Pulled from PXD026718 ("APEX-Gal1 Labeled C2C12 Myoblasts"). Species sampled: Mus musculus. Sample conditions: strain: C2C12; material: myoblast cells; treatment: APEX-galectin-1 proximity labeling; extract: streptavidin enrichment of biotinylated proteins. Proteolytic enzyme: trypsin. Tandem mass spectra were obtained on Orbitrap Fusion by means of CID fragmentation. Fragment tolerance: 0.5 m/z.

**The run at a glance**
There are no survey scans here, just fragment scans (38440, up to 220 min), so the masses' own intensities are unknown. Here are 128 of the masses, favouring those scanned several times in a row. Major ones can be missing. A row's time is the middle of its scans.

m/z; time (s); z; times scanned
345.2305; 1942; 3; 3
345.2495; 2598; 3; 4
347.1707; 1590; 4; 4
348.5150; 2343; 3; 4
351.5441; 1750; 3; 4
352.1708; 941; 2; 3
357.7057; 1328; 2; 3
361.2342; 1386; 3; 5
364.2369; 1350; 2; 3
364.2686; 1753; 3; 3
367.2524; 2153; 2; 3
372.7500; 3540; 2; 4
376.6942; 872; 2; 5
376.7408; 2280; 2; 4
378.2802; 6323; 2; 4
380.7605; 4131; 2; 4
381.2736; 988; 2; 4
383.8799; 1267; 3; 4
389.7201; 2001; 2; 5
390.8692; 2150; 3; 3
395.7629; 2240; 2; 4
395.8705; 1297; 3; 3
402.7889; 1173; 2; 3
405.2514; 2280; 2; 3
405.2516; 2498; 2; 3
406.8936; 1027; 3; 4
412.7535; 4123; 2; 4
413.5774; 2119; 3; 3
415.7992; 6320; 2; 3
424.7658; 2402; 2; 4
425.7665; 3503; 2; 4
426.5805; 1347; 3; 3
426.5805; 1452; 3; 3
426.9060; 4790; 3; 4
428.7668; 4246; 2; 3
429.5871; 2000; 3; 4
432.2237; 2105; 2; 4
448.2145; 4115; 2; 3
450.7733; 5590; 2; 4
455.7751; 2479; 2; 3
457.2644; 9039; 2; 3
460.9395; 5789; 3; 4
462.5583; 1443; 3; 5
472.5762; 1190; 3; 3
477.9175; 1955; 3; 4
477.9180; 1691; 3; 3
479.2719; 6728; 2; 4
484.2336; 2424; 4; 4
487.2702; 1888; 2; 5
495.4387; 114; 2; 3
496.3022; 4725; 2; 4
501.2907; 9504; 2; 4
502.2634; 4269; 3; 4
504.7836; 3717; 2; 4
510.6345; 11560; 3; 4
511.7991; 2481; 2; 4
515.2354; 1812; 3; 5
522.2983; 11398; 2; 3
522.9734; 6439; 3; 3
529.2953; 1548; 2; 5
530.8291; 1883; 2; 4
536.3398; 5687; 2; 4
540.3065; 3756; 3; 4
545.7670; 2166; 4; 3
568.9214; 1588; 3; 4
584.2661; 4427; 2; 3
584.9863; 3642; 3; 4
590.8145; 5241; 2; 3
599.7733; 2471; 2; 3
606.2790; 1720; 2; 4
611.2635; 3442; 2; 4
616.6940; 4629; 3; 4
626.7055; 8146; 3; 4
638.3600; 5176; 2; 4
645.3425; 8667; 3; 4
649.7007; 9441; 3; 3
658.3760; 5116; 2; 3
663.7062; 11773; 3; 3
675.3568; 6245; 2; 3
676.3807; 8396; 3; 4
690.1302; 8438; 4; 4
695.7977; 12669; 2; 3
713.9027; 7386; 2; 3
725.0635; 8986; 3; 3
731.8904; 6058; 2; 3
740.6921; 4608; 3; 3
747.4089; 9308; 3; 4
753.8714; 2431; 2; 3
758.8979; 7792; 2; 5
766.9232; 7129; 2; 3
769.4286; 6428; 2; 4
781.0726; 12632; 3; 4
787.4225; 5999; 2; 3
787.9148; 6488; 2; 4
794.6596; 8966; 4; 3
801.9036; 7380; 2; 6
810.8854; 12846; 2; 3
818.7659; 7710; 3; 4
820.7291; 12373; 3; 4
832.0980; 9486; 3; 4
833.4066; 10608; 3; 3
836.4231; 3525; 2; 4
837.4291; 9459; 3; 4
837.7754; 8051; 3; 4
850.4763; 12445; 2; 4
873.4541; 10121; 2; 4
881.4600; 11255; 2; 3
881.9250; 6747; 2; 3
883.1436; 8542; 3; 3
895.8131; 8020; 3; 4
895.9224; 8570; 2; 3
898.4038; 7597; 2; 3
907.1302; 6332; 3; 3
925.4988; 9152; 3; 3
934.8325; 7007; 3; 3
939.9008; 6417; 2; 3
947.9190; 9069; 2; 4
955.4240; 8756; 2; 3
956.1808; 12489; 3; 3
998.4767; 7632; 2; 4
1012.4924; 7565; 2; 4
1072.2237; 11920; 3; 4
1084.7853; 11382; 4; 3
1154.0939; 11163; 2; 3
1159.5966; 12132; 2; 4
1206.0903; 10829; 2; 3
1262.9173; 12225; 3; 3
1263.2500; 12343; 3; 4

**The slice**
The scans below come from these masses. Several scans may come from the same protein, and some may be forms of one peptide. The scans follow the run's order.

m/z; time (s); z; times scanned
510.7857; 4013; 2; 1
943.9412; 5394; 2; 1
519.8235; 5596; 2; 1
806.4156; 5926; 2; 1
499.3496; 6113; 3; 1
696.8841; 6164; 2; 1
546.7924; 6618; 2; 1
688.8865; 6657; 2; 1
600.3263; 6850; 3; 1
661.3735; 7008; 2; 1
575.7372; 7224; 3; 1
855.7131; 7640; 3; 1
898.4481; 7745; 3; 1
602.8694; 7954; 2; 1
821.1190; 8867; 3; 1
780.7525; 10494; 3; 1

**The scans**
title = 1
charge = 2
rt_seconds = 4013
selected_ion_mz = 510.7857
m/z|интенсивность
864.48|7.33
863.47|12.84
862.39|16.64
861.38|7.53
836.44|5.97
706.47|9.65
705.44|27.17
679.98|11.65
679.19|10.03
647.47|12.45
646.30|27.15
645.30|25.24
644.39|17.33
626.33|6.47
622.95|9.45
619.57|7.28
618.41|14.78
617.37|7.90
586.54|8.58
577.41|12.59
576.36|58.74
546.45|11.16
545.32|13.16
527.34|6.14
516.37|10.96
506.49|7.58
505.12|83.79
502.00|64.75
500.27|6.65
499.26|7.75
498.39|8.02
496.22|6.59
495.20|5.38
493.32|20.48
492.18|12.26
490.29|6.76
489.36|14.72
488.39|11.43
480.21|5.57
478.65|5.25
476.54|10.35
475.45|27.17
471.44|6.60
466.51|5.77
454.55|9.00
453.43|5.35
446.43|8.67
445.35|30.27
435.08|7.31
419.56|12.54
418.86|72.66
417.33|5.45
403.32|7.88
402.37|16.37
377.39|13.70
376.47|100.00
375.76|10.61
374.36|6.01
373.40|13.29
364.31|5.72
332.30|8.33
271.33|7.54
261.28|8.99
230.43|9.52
Explained peaks: [(376.47, "y1 +K[+229.1629]"), (505.12, "y2 +E"), (576.36, "y3 +A"), (705.44, "y4 +E"), (836.44, "y5 +M"), (418.86, "y5^2+"), (454.55, "y6^2+ +A"), (445.35, "b4"), (516.37, "b5 +A"), (645.30, "b6 +E"), (498.39, "b5-18"), (417.33, "a4"), (617.37, "a6"), (488.39, "y2-17 or a5"), (502.00, "precursor-18^2+"), (377.39, "y1 M+1"), (446.43, "b4 M+1"), (577.41, "y3 M+1"), (706.47, "y4 M+1")]
Sequence: LAMEAEK[+229.1629] - near certain, 99%
Protein: Voltage-dependent calcium channel subunit alpha-2/delta-1 (Cacna2d1, O08532)

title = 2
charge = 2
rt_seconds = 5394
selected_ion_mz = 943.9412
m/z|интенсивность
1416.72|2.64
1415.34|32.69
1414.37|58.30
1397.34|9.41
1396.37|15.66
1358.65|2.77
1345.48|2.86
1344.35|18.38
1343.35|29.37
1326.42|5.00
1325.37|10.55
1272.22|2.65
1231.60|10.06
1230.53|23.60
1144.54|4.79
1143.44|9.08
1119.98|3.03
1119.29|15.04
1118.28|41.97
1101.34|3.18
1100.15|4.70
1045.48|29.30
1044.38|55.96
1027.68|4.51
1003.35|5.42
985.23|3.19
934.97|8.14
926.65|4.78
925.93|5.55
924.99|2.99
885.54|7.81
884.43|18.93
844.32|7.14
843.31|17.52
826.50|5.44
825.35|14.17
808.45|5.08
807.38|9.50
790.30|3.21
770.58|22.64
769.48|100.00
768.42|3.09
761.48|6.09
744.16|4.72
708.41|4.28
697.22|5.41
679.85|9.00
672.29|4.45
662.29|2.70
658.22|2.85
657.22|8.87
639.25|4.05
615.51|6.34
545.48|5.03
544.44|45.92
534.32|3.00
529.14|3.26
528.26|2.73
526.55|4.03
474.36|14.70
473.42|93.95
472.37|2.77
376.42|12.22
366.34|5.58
Explained peaks: [(376.42, "y1 +K[+229.1629]"), (473.42, "y2 +P"), (544.44, "y3 +A"), (615.51, "y4 +A"), (672.29, "y5 +G"), (769.48, "y6 +P"), (884.43, "y7 +D"), (1044.38, "y8 +C[+57.0215]"), (1143.44, "y9 +V"), (1230.53, "y10 +S"), (1358.65, "y11 +Q"), (679.85, "y11^2+"), (761.48, "y12^2+ +Y"), (529.14, "b4"), (657.22, "b5 +Q"), (744.16, "b6 +S"), (843.31, "b7 +V"), (1003.35, "b8 +C[+57.0215]"), (1118.28, "b9 +D"), (1272.22, "b11 +PG"), (1343.35, "b12 +A"), (1414.37, "b13 +A"), (639.25, "b5-18"), (825.35, "b7-18"), (985.23, "b8-18"), (1325.37, "b12-18"), (1396.37, "b13-18"), (934.97, "precursor-18^2+"), (474.36, "y2 M+1"), (545.48, "y3 M+1"), (658.22, "b5 M+1"), (770.58, "y6 M+1"), (826.50, "b7-18 M+1"), (844.32, "b7 M+1"), (885.54, "y7 M+1"), (1045.48, "y8 M+1"), (1119.29, "b9 M+1"), (1144.54, "y9 M+1"), (1231.60, "y10 M+1"), (1344.35, "b12 M+1"), (1397.34, "b13-18 M+1"), (1415.34, "b13 M+1")]
Sequence: SYDYQSVC[+57.0215]DPGAAPK[+229.1629] - near certain, 99%
Protein: Voltage-dependent calcium channel subunit alpha-2/delta-1 (Cacna2d1, O08532)

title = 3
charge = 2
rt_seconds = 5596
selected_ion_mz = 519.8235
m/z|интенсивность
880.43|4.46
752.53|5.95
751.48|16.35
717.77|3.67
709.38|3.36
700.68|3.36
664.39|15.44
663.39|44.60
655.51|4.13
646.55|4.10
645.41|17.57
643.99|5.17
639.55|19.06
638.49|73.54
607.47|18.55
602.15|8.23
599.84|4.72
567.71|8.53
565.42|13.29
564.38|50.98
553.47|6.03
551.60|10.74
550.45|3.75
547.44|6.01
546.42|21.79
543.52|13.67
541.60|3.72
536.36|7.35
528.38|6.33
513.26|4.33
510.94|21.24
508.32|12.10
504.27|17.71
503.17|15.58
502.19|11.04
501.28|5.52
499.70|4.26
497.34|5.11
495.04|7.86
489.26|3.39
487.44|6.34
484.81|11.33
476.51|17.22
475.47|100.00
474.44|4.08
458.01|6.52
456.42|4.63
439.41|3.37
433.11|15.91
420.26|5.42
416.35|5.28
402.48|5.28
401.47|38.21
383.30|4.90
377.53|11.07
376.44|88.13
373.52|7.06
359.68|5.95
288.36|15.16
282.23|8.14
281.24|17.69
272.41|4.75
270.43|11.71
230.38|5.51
Explained peaks: [(376.44, "y1 +K[+229.1629]"), (475.47, "y2 +V"), (638.49, "y3 +Y"), (751.48, "y4 +L"), (433.11, "y5^2+ +I"), (288.36, "b3 +SSI"), (401.47, "b4 +L"), (564.38, "b5 +Y"), (663.39, "b6 +V"), (270.43, "b3-18"), (383.30, "b4-18"), (546.42, "b5-18"), (645.41, "b6-18"), (510.94, "precursor-18^2+"), (377.53, "y1 M+1"), (402.48, "b4 M+1"), (476.51, "y2 M+1"), (547.44, "b5-18 M+1"), (565.42, "b5 M+1"), (639.55, "y3 M+1"), (646.55, "b6-18 M+1"), (664.39, "b6 M+1"), (752.53, "y4 M+1")]
Sequence: SSILYVK[+229.1629] - near certain, 99%
Protein: a variant or close relative of Integrin alpha-V (Itgav, P43406)

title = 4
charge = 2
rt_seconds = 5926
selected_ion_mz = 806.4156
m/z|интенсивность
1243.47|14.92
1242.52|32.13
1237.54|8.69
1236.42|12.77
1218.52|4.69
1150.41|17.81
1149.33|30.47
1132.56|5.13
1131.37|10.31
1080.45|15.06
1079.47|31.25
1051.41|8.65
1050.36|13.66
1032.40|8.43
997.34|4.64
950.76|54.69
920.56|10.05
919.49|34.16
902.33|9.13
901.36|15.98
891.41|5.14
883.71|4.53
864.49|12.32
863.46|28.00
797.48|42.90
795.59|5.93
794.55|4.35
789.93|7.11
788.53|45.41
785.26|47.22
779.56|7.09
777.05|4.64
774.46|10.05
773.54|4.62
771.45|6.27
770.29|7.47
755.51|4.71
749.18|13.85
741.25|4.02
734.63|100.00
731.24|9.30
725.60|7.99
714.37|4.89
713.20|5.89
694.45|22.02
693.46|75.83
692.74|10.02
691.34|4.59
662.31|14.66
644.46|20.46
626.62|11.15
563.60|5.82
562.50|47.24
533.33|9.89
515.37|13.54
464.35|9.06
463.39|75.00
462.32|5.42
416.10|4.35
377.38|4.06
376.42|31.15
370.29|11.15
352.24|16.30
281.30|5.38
Explained peaks: [(376.42, "y1 +K[+229.1629]"), (463.39, "y2 +S"), (562.50, "y3 +V"), (693.46, "y4 +M"), (863.46, "y6 +GI"), (950.76, "y7 +S"), (1079.47, "y8 +E"), (1242.52, "y9 +Y"), (734.63, "y12^2+ +PGA"), (370.29, "b5"), (533.33, "b6 +Y"), (662.31, "b7 +E"), (749.18, "b8 +S"), (919.49, "b10 +GI"), (1050.36, "b11 +M"), (1149.33, "b12 +V"), (1236.42, "b13 +S"), (281.30, "b4-18"), (352.24, "b5-18"), (515.37, "b6-18"), (731.24, "b8-18"), (901.36, "b10-18"), (1032.40, "b11-18"), (1218.52, "b13-18"), (891.41, "a10"), (797.48, "precursor-18^2+"), (377.38, "y1 M+1"), (464.35, "y2 M+1"), (563.60, "y3 M+1"), (694.45, "y4 M+1"), (864.49, "y6 M+1"), (902.33, "b10-18 M+1"), (920.56, "b10 M+1"), (1051.41, "b11 M+1"), (1080.45, "y8 M+1"), (1150.41, "b12 M+1"), (1237.54, "b13 M+1"), (1243.47, "y9 M+1")]
Sequence: SGPGAYESGIMVSK[+229.1629] - near certain, 99%
Protein: Voltage-dependent calcium channel subunit alpha-2/delta-1 (Cacna2d1, O08532)

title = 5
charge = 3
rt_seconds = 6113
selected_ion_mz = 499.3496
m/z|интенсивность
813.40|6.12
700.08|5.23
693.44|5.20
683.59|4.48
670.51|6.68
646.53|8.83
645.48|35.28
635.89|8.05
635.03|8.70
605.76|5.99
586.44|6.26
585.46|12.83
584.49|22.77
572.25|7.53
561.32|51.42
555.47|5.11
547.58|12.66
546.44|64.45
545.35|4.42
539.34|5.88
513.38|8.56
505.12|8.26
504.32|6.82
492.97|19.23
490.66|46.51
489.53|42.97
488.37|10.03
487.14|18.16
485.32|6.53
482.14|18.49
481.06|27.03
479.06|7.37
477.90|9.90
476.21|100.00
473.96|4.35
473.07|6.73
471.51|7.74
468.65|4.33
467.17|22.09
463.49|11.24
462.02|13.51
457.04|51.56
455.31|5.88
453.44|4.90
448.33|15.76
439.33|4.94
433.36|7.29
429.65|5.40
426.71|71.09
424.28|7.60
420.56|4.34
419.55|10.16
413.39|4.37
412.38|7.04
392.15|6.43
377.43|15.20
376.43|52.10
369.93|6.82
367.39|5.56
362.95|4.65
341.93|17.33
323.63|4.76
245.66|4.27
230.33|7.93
Explained peaks: [(376.43, "y1 +K[+229.1629]"), (489.53, "y2 +I"), (546.44, "y3 +G"), (645.48, "y4 +V"), (457.04, "y7^2+ +PAV"), (462.02, "y9^3+ +LK[+229.1629]"), (584.49, "b3 +LLK[+229.1629]"), (426.71, "b6^2+ +PAV"), (476.21, "b7^2+ +V"), (561.32, "b9^2+ +GI"), (377.43, "y1 M+1"), (547.58, "y3 M+1"), (646.53, "y4 M+1")]
Sequence: LLK[+229.1629]PAVVGIK[+229.1629] - very likely, 95%
Protein: Voltage-dependent calcium channel subunit alpha-2/delta-1 (Cacna2d1, O08532)

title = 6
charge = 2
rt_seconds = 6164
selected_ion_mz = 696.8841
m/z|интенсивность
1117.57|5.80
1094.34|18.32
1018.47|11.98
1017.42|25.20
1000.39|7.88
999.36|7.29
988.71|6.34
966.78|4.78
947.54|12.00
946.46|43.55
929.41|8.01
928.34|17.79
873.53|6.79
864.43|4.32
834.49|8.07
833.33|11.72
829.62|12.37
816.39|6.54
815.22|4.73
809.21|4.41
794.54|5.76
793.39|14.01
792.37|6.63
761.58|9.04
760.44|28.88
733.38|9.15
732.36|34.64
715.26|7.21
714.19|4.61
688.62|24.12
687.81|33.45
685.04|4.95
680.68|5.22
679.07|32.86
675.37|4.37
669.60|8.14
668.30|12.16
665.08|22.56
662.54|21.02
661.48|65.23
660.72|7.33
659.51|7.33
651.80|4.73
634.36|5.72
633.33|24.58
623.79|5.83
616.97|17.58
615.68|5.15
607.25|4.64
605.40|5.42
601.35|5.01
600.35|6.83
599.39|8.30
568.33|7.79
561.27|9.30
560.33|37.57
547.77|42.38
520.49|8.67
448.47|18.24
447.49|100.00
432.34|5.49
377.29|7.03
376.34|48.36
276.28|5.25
Explained peaks: [(376.34, "y1 +K[+229.1629]"), (447.49, "y2 +A"), (560.33, "y3 +L"), (661.48, "y4 +T"), (760.44, "y5 +V"), (873.53, "y6 +L"), (988.71, "y7 +D"), (1117.57, "y8 +E"), (276.28, "b2 +M[+15.9949]Q"), (633.33, "b5 +EDL"), (732.36, "b6 +V"), (833.33, "b7 +T"), (946.46, "b8 +L"), (1017.42, "b9 +A"), (714.19, "b6-18"), (715.26, "b6-17"), (816.39, "b7-17"), (928.34, "b8-18"), (999.36, "b9-18"), (1000.39, "b9-17"), (687.81, "precursor-18^2+"), (448.47, "y2 M+1"), (561.27, "y3 M+1"), (634.36, "b5 M+1"), (662.54, "y4 M+1"), (733.38, "b6 M+1"), (761.58, "y5 M+1"), (834.49, "b7 M+1"), (947.54, "b8 M+1"), (1018.47, "b9 M+1")]
Sequence: M[+15.9949]QEDLVTLAK[+229.1629] - near certain, 99%
Protein: Voltage-dependent calcium channel subunit alpha-2/delta-1 (Cacna2d1, O08532)

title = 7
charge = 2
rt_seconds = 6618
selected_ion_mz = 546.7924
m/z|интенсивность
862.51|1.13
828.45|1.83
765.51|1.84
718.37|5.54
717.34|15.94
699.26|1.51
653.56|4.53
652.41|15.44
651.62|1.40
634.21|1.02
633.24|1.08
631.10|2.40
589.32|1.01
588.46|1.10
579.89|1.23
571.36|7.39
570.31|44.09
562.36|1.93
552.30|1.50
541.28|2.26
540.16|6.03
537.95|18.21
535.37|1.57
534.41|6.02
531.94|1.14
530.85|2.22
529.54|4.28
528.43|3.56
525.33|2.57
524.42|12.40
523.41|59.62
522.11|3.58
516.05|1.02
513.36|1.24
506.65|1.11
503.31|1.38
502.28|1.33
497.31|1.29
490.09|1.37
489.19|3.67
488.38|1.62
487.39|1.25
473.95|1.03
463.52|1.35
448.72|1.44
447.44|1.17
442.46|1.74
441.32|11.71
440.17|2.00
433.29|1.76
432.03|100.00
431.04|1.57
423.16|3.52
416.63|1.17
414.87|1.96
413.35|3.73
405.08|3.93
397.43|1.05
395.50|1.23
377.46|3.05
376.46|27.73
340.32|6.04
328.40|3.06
Explained peaks: [(376.46, "y1 +K[+229.1629]"), (523.41, "y2 +F"), (652.41, "y3 +E"), (432.03, "y5^2+ +PL"), (441.32, "b4"), (570.31, "b5 +E"), (717.34, "b6 +F"), (423.16, "b4-18"), (413.35, "a4"), (537.95, "precursor-18^2+"), (377.46, "y1 M+1"), (442.46, "b4 M+1"), (524.42, "y2 M+1"), (571.36, "b5 M+1"), (653.56, "y3 M+1"), (718.37, "b6 M+1")]
Sequence: DDPLEFK[+229.1629] - near certain, 99%
Protein: Integrin alpha-V (Itgav, P43406)

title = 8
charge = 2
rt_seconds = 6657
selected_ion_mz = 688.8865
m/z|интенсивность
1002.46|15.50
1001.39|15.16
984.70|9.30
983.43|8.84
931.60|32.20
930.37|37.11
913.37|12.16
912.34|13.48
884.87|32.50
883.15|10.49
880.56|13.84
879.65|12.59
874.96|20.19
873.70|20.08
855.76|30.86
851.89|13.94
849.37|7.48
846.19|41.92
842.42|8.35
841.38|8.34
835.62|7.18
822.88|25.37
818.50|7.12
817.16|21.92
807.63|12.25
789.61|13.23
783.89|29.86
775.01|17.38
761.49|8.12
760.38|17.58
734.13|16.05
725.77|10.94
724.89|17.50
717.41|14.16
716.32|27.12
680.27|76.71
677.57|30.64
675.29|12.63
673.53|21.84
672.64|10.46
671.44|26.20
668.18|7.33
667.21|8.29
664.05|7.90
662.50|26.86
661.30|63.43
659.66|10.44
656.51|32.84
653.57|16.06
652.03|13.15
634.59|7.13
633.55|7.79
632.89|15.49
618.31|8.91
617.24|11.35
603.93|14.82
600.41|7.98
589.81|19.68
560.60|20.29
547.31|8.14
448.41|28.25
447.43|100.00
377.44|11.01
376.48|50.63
Against scan 6, this peptide measures about 16.00 Da lighter. Shared peaks include scan 6's y1, y2, y4, y5 and y6. Moved by the same mass: that scan's b5 to 617.24, b6 to 716.32, b8 to 930.37, b9 to 1001.39.
Explained peaks: [(376.48, "y1 +K[+229.1629]"), (447.43, "y2 +A"), (661.30, "y4 +TL"), (760.38, "y5 +V"), (873.70, "y6 +L"), (617.24, "b5"), (716.32, "b6 +V"), (930.37, "b8 +TL"), (1001.39, "b9 +A"), (600.41, "b5-17"), (983.43, "b9-18"), (680.27, "precursor-18^2+"), (377.44, "y1 M+1"), (448.41, "y2 M+1"), (717.41, "b6 M+1"), (761.49, "y5 M+1")]
Sequence: MQEDLVTLAK[+229.1629] - near certain, 99%
Protein: Voltage-dependent calcium channel subunit alpha-2/delta-1 (Cacna2d1, O08532)

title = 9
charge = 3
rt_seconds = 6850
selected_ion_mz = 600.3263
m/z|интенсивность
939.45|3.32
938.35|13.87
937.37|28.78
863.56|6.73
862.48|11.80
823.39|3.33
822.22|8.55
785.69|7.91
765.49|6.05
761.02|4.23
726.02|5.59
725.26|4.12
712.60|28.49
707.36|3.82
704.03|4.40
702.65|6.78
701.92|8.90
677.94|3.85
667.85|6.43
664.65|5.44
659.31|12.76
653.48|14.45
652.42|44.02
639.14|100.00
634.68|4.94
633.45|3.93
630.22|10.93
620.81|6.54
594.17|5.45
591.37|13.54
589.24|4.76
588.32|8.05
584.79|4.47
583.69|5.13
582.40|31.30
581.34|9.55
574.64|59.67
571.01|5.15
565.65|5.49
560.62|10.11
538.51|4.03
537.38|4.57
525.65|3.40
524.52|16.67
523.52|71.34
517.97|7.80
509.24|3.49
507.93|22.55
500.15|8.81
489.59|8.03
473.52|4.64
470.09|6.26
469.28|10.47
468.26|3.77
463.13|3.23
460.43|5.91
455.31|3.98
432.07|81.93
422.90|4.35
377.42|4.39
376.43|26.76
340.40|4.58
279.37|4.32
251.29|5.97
Compared with scan 7, the neutral mass is about 706.39 Da heavier. Recurring here: scan 7's y1, y2, y3 and y5^2+.
Explained peaks: [(376.43, "y1 +K[+229.1629]"), (523.52, "y2 +F"), (652.42, "y3 +E"), (765.49, "y4 +L"), (862.48, "y5 +P"), (432.07, "y5^2+"), (489.59, "y6^2+ +D"), (761.02, "y9^2+ +AK[+229.1629]D"), (507.93, "y9^3+"), (707.36, "b4"), (822.22, "b5 +D"), (937.37, "b6 +D"), (469.28, "b6^2+"), (517.97, "b7^2+ +P"), (574.64, "b8^2+ +L"), (639.14, "b9^2+ +E"), (712.60, "b10^2+ +F"), (377.42, "y1 M+1"), (524.52, "y2 M+1"), (653.48, "y3 M+1"), (823.39, "b5 M+1"), (863.56, "y5 M+1"), (938.35, "b6 M+1")]
Sequence: DYAK[+229.1629]DDPLEFK[+229.1629] - near certain, 99%
Protein: Integrin alpha-V (Itgav, P43406)

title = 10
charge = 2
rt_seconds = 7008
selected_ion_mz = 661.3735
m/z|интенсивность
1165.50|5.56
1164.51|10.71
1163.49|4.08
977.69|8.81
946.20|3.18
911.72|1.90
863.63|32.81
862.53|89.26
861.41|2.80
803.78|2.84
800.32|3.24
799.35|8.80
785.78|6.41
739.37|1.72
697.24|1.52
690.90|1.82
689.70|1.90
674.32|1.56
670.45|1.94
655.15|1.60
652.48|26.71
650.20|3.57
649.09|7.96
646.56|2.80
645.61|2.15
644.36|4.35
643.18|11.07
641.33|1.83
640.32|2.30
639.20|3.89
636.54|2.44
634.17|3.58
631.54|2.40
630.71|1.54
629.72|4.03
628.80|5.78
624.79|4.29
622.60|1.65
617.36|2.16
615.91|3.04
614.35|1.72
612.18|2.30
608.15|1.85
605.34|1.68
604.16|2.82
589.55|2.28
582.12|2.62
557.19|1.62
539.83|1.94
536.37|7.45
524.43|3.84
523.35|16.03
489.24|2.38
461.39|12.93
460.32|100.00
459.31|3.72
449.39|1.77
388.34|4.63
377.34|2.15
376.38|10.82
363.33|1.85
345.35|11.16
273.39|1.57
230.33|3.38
Compared with scan 7, this peptide measures about 229.16 Da heavier. Shared peaks include scan 7's y1 and y2. Moved by the same mass: scan 7's b5 to 799.35.
Explained peaks: [(376.38, "y1 +K[+229.1629]"), (523.35, "y2 +F"), (862.53, "y5 +PLE"), (977.69, "y6 +D"), (345.35, "b1 +[+229.1629]-D"), (460.32, "b2 +D"), (799.35, "b5 +PLE"), (377.34, "y1 M+1"), (461.39, "b2 M+1"), (524.43, "y2 M+1"), (800.32, "b5 M+1"), (863.63, "y5 M+1")]
Sequence: [+229.1629]-DDPLEFK[+229.1629] - very likely, 95%
Protein: Integrin alpha-V (Itgav, P43406)

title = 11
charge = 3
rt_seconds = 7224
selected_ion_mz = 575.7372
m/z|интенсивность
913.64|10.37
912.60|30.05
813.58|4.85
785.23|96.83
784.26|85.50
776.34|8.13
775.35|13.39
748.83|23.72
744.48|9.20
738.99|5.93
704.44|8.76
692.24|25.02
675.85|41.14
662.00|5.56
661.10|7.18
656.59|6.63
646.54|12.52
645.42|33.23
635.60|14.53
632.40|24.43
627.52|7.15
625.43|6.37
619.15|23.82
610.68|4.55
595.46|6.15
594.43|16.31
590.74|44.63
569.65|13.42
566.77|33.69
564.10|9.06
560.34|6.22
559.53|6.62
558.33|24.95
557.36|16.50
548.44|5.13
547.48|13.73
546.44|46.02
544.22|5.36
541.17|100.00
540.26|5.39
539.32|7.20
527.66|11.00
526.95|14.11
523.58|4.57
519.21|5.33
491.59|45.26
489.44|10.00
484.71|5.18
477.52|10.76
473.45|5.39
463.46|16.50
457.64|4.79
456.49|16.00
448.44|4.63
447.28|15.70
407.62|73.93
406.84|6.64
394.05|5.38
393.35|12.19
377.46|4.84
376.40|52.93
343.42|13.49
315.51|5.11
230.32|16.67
Against scan 5, this peptide measures about 229.16 Da heavier. Recurring here: scan 5's y1, y2, y3 and y4. Shifted by that mass, divided by the ion's charge: that scan's b3 to 813.58, b6^2+ to 541.17, b7^2+ to 590.74, b9^2+ to 675.85.
Explained peaks: [(376.40, "y1 +K[+229.1629]"), (489.44, "y2 +I"), (546.44, "y3 +G"), (645.42, "y4 +V"), (744.48, "y5 +V"), (912.60, "y7 +PA"), (635.60, "y8^2+ +K[+229.1629]"), (692.24, "y9^2+ +L"), (343.42, "b1 +[+229.1629]-L"), (813.58, "b3 +LK[+229.1629]"), (407.62, "b3^2+"), (491.59, "b5^2+ +PA"), (541.17, "b6^2+ +V"), (590.74, "b7^2+ +V"), (619.15, "b8^2+ +G"), (675.85, "b9^2+ +I"), (627.52, "y4-18"), (377.46, "y1 M+1"), (547.48, "y3 M+1"), (646.54, "y4 M+1"), (913.64, "y7 M+1")]
Sequence: [+229.1629]-LLK[+229.1629]PAVVGIK[+229.1629] - near certain, 99%
Protein: Voltage-dependent calcium channel subunit alpha-2/delta-1 (Cacna2d1, O08532)

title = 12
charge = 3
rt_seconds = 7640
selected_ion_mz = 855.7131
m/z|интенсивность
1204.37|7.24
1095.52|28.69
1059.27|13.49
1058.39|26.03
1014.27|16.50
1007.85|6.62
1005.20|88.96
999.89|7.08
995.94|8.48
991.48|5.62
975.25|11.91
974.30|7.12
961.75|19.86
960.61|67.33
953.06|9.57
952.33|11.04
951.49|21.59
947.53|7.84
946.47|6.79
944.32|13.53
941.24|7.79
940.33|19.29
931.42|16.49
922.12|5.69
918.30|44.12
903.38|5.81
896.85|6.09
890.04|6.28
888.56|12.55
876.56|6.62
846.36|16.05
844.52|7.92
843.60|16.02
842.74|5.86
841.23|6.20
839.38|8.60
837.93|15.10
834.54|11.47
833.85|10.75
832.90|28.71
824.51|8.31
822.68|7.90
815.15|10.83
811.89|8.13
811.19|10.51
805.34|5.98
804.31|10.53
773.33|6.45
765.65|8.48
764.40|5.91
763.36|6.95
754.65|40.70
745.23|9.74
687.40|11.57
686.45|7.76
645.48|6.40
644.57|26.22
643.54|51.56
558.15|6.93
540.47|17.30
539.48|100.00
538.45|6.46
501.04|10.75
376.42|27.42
Explained peaks: [(376.42, "y1 +K[+229.1629]"), (539.48, "y2 +Y"), (686.45, "y3 +F"), (888.56, "y5 +DS"), (754.65, "y10^2+"), (687.40, "b6"), (944.32, "b8 +QE"), (1058.39, "b9 +N"), (839.38, "b14^2+"), (896.85, "b15^2+ +D"), (1014.27, "b17^2+ +SF"), (1095.52, "b18^2+ +Y"), (1005.20, "b17-18^2+"), (940.33, "y13^2+ or b16^2+"), (540.47, "y2 M+1"), (1059.27, "b9 M+1")]
Sequence: EAGENWQENPETYEDSFYK[+229.1629] - near certain, 99%
Protein: Voltage-dependent calcium channel subunit alpha-2/delta-1 (Cacna2d1, O08532)

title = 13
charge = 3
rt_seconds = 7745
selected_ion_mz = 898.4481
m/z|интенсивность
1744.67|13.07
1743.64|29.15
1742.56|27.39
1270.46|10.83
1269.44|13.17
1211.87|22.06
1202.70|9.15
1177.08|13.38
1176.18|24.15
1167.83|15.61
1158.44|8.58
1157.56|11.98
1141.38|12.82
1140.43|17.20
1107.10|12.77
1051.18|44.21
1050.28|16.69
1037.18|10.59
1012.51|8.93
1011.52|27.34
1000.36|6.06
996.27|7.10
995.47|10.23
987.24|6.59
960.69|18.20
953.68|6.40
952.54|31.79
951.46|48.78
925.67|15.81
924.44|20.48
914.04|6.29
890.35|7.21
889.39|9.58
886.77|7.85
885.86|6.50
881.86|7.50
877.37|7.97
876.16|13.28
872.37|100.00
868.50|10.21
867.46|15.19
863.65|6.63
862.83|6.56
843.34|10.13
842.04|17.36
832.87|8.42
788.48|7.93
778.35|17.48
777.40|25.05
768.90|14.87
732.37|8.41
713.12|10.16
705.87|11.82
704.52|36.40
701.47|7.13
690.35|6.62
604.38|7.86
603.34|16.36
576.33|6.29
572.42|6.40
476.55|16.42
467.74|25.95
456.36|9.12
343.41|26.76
Explained peaks: [(456.36, "y4"), (603.34, "y5 +F"), (704.52, "y6 +T"), (867.46, "y7 +Y"), (924.44, "y8 +G"), (1011.52, "y9 +S"), (1140.43, "y10 +E"), (1269.44, "y11 +E"), (872.37, "y15^2+"), (1107.10, "y17^2+ +LK[+229.1629]"), (1157.56, "y18^2+ +T"), (951.46, "b6"), (476.55, "b6^2+"), (713.12, "b10^2+"), (777.40, "b11^2+ +E"), (842.04, "b12^2+ +E"), (885.86, "b13^2+ +S"), (914.04, "b14^2+ +G"), (995.47, "b15^2+ +Y"), (1176.18, "b18^2+ +TFI"), (1211.87, "b19^2+ +A"), (862.83, "y15-18^2+"), (576.33, "b5-18"), (832.87, "b12-18^2+"), (1037.18, "b16-18^2+"), (1202.70, "b19-18^2+"), (604.38, "y5 M+1"), (868.50, "y7 M+1"), (952.54, "b6 M+1"), (1012.51, "y9 M+1"), (1141.38, "y10 M+1"), (1270.46, "y11 M+1")]
Sequence: YSETLK[+229.1629]PDNFEESGYTFIAPR - near certain, 99%
Protein: Voltage-dependent calcium channel subunit alpha-2/delta-1 (Cacna2d1, O08532)

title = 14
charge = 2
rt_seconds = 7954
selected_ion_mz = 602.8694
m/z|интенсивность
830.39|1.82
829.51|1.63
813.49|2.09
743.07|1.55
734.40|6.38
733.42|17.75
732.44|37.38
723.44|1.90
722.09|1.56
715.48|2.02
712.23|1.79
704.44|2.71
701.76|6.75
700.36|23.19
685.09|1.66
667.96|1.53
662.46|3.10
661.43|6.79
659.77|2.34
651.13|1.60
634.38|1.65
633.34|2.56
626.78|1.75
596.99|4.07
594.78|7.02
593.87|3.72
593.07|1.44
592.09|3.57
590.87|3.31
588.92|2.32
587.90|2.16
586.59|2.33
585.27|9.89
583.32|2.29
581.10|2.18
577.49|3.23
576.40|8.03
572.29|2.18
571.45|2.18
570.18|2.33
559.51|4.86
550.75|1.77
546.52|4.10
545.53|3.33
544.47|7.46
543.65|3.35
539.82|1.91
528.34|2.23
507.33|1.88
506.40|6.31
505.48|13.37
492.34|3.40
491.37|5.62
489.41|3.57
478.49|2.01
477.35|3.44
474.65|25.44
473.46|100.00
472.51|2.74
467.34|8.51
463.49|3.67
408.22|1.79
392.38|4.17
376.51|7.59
Explained peaks: [(376.51, "y1 +K[+229.1629]"), (473.46, "y2 +P"), (544.47, "y3 +A"), (700.36, "y5 +VG"), (392.38, "b3 +MFL"), (505.48, "b4 +L"), (661.43, "b6 +VG"), (732.44, "b7 +A"), (576.40, "a5"), (474.65, "y2 M+1"), (545.53, "y3 M+1"), (662.46, "b6 M+1"), (733.42, "b7 M+1")]
Sequence: MFLLVGAPK[+229.1629] - very likely, 95%
Protein: Integrin alpha-V (Itgav, P43406)

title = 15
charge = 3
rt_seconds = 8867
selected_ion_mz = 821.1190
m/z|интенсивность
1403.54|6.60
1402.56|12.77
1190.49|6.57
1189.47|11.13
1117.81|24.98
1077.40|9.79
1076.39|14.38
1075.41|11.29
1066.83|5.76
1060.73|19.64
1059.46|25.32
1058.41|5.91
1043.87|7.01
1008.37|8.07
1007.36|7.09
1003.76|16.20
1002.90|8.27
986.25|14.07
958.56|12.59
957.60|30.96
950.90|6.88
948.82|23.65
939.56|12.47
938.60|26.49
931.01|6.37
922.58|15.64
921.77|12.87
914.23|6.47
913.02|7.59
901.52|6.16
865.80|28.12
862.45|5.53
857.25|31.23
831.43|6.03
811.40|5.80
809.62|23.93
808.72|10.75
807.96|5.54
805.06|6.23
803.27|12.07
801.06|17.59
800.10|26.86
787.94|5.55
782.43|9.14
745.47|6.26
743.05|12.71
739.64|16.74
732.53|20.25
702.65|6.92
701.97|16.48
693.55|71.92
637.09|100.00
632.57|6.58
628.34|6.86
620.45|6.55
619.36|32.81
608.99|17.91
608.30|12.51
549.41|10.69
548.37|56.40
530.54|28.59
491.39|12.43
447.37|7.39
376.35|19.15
Explained peaks: [(376.35, "y1 +K[+229.1629]"), (491.39, "y2 +D"), (548.37, "y3 +G"), (619.36, "y4 +A"), (732.53, "y5 +L"), (831.43, "y6 +V"), (530.54, "y8^2+ +PM"), (608.30, "y9^2+ +R"), (637.09, "y10^2+ +G"), (693.55, "y11^2+ +L"), (743.05, "y12^2+ +V"), (857.25, "y14^2+ +LD"), (938.60, "y15^2+ +Y"), (1002.90, "y16^2+ +E"), (1117.81, "y18^2+ +TQ"), (862.45, "b7"), (1076.39, "b9 +DV"), (1189.47, "b10 +L"), (1402.56, "b12 +GR"), (701.97, "b12^2+"), (865.80, "b15^2+ +PMV"), (957.60, "b17^2+ +LA"), (986.25, "b18^2+ +G"), (1043.87, "b19^2+ +D"), (913.02, "b16-18^2+"), (1059.46, "y8 or b9-17"), (549.41, "y3 M+1"), (620.45, "y4 M+1"), (1077.40, "b9 M+1"), (1190.49, "b10 M+1"), (1403.54, "b12 M+1")]
Sequence: INTQEYLDVLGRPMVLAGDK[+229.1629] - near certain, 99%
Protein: Voltage-dependent calcium channel subunit alpha-2/delta-1 (Cacna2d1, O08532)

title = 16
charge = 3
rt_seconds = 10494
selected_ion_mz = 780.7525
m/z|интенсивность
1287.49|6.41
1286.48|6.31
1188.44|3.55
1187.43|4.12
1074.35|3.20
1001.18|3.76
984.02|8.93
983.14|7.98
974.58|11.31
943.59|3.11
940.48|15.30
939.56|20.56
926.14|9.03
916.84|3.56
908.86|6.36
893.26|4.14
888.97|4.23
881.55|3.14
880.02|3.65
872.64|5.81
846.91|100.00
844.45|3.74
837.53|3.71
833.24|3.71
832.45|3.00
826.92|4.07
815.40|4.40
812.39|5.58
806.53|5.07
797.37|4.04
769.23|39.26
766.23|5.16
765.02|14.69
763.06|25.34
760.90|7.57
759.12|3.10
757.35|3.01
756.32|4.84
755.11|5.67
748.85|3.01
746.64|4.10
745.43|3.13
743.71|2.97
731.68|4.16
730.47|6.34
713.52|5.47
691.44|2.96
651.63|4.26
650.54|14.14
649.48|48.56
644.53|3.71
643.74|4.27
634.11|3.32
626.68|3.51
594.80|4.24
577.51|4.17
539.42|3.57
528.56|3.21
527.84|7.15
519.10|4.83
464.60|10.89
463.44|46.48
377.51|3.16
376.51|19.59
Explained peaks: [(376.51, "y1 +K[+229.1629]"), (463.44, "y2 +S"), (649.48, "y3 +W"), (812.39, "y4 +Y"), (943.59, "y14^2+"), (1001.18, "y15^2+ +D"), (730.47, "b7"), (765.02, "b14^2+"), (846.91, "b15^2+ +Y"), (939.56, "b16^2+ +W"), (377.51, "y1 M+1"), (464.60, "y2 M+1"), (650.54, "y3 M+1")]
Sequence: ILLDAGFTNELVQNYWSK[+229.1629] - near certain, 99%
Protein: Voltage-dependent calcium channel subunit alpha-2/delta-1 (Cacna2d1, O08532)

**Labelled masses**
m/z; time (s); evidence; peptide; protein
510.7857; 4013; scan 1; LAMEAEK[+229.1629]; Cacna2d1
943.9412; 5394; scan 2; SYDYQSVC[+57.0215]DPGAAPK[+229.1629]; Cacna2d1
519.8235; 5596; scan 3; SSILYVK[+229.1629]; a variant or close relative of Itgav
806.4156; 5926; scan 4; SGPGAYESGIMVSK[+229.1629]; Cacna2d1
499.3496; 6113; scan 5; LLK[+229.1629]PAVVGIK[+229.1629]; Cacna2d1
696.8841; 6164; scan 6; M[+15.9949]QEDLVTLAK[+229.1629]; Cacna2d1
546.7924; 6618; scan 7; DDPLEFK[+229.1629]; Itgav
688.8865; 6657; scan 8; MQEDLVTLAK[+229.1629]; Cacna2d1
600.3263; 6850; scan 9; DYAK[+229.1629]DDPLEFK[+229.1629]; Itgav
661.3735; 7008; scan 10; [+229.1629]-DDPLEFK[+229.1629]; Itgav
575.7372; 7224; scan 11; [+229.1629]-LLK[+229.1629]PAVVGIK[+229.1629]; Cacna2d1
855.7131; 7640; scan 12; EAGENWQENPETYEDSFYK[+229.1629]; Cacna2d1
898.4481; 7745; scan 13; YSETLK[+229.1629]PDNFEESGYTFIAPR; Cacna2d1
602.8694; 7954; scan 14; MFLLVGAPK[+229.1629]; Itgav
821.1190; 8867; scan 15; INTQEYLDVLGRPMVLAGDK[+229.1629]; Cacna2d1
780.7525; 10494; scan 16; ILLDAGFTNELVQNYWSK[+229.1629]; Cacna2d1

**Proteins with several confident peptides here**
- Scans 1, 2, 4, 5, 6, 8, 11, 12, 13, 15 and 16: 9 peptides of Voltage-dependent calcium channel subunit alpha-2/delta-1 (Cacna2d1, O08532). These scans cover residues 40-49, 100-106, 421-440, 644-664, 705-722, 747-765, 783-796, 806-815 and 897-911 of its 1103 residues.
- Scans 3, 7, 9, 10 and 14: 4 peptides of Integrin alpha-V (Itgav, P43406) or of its close relatives.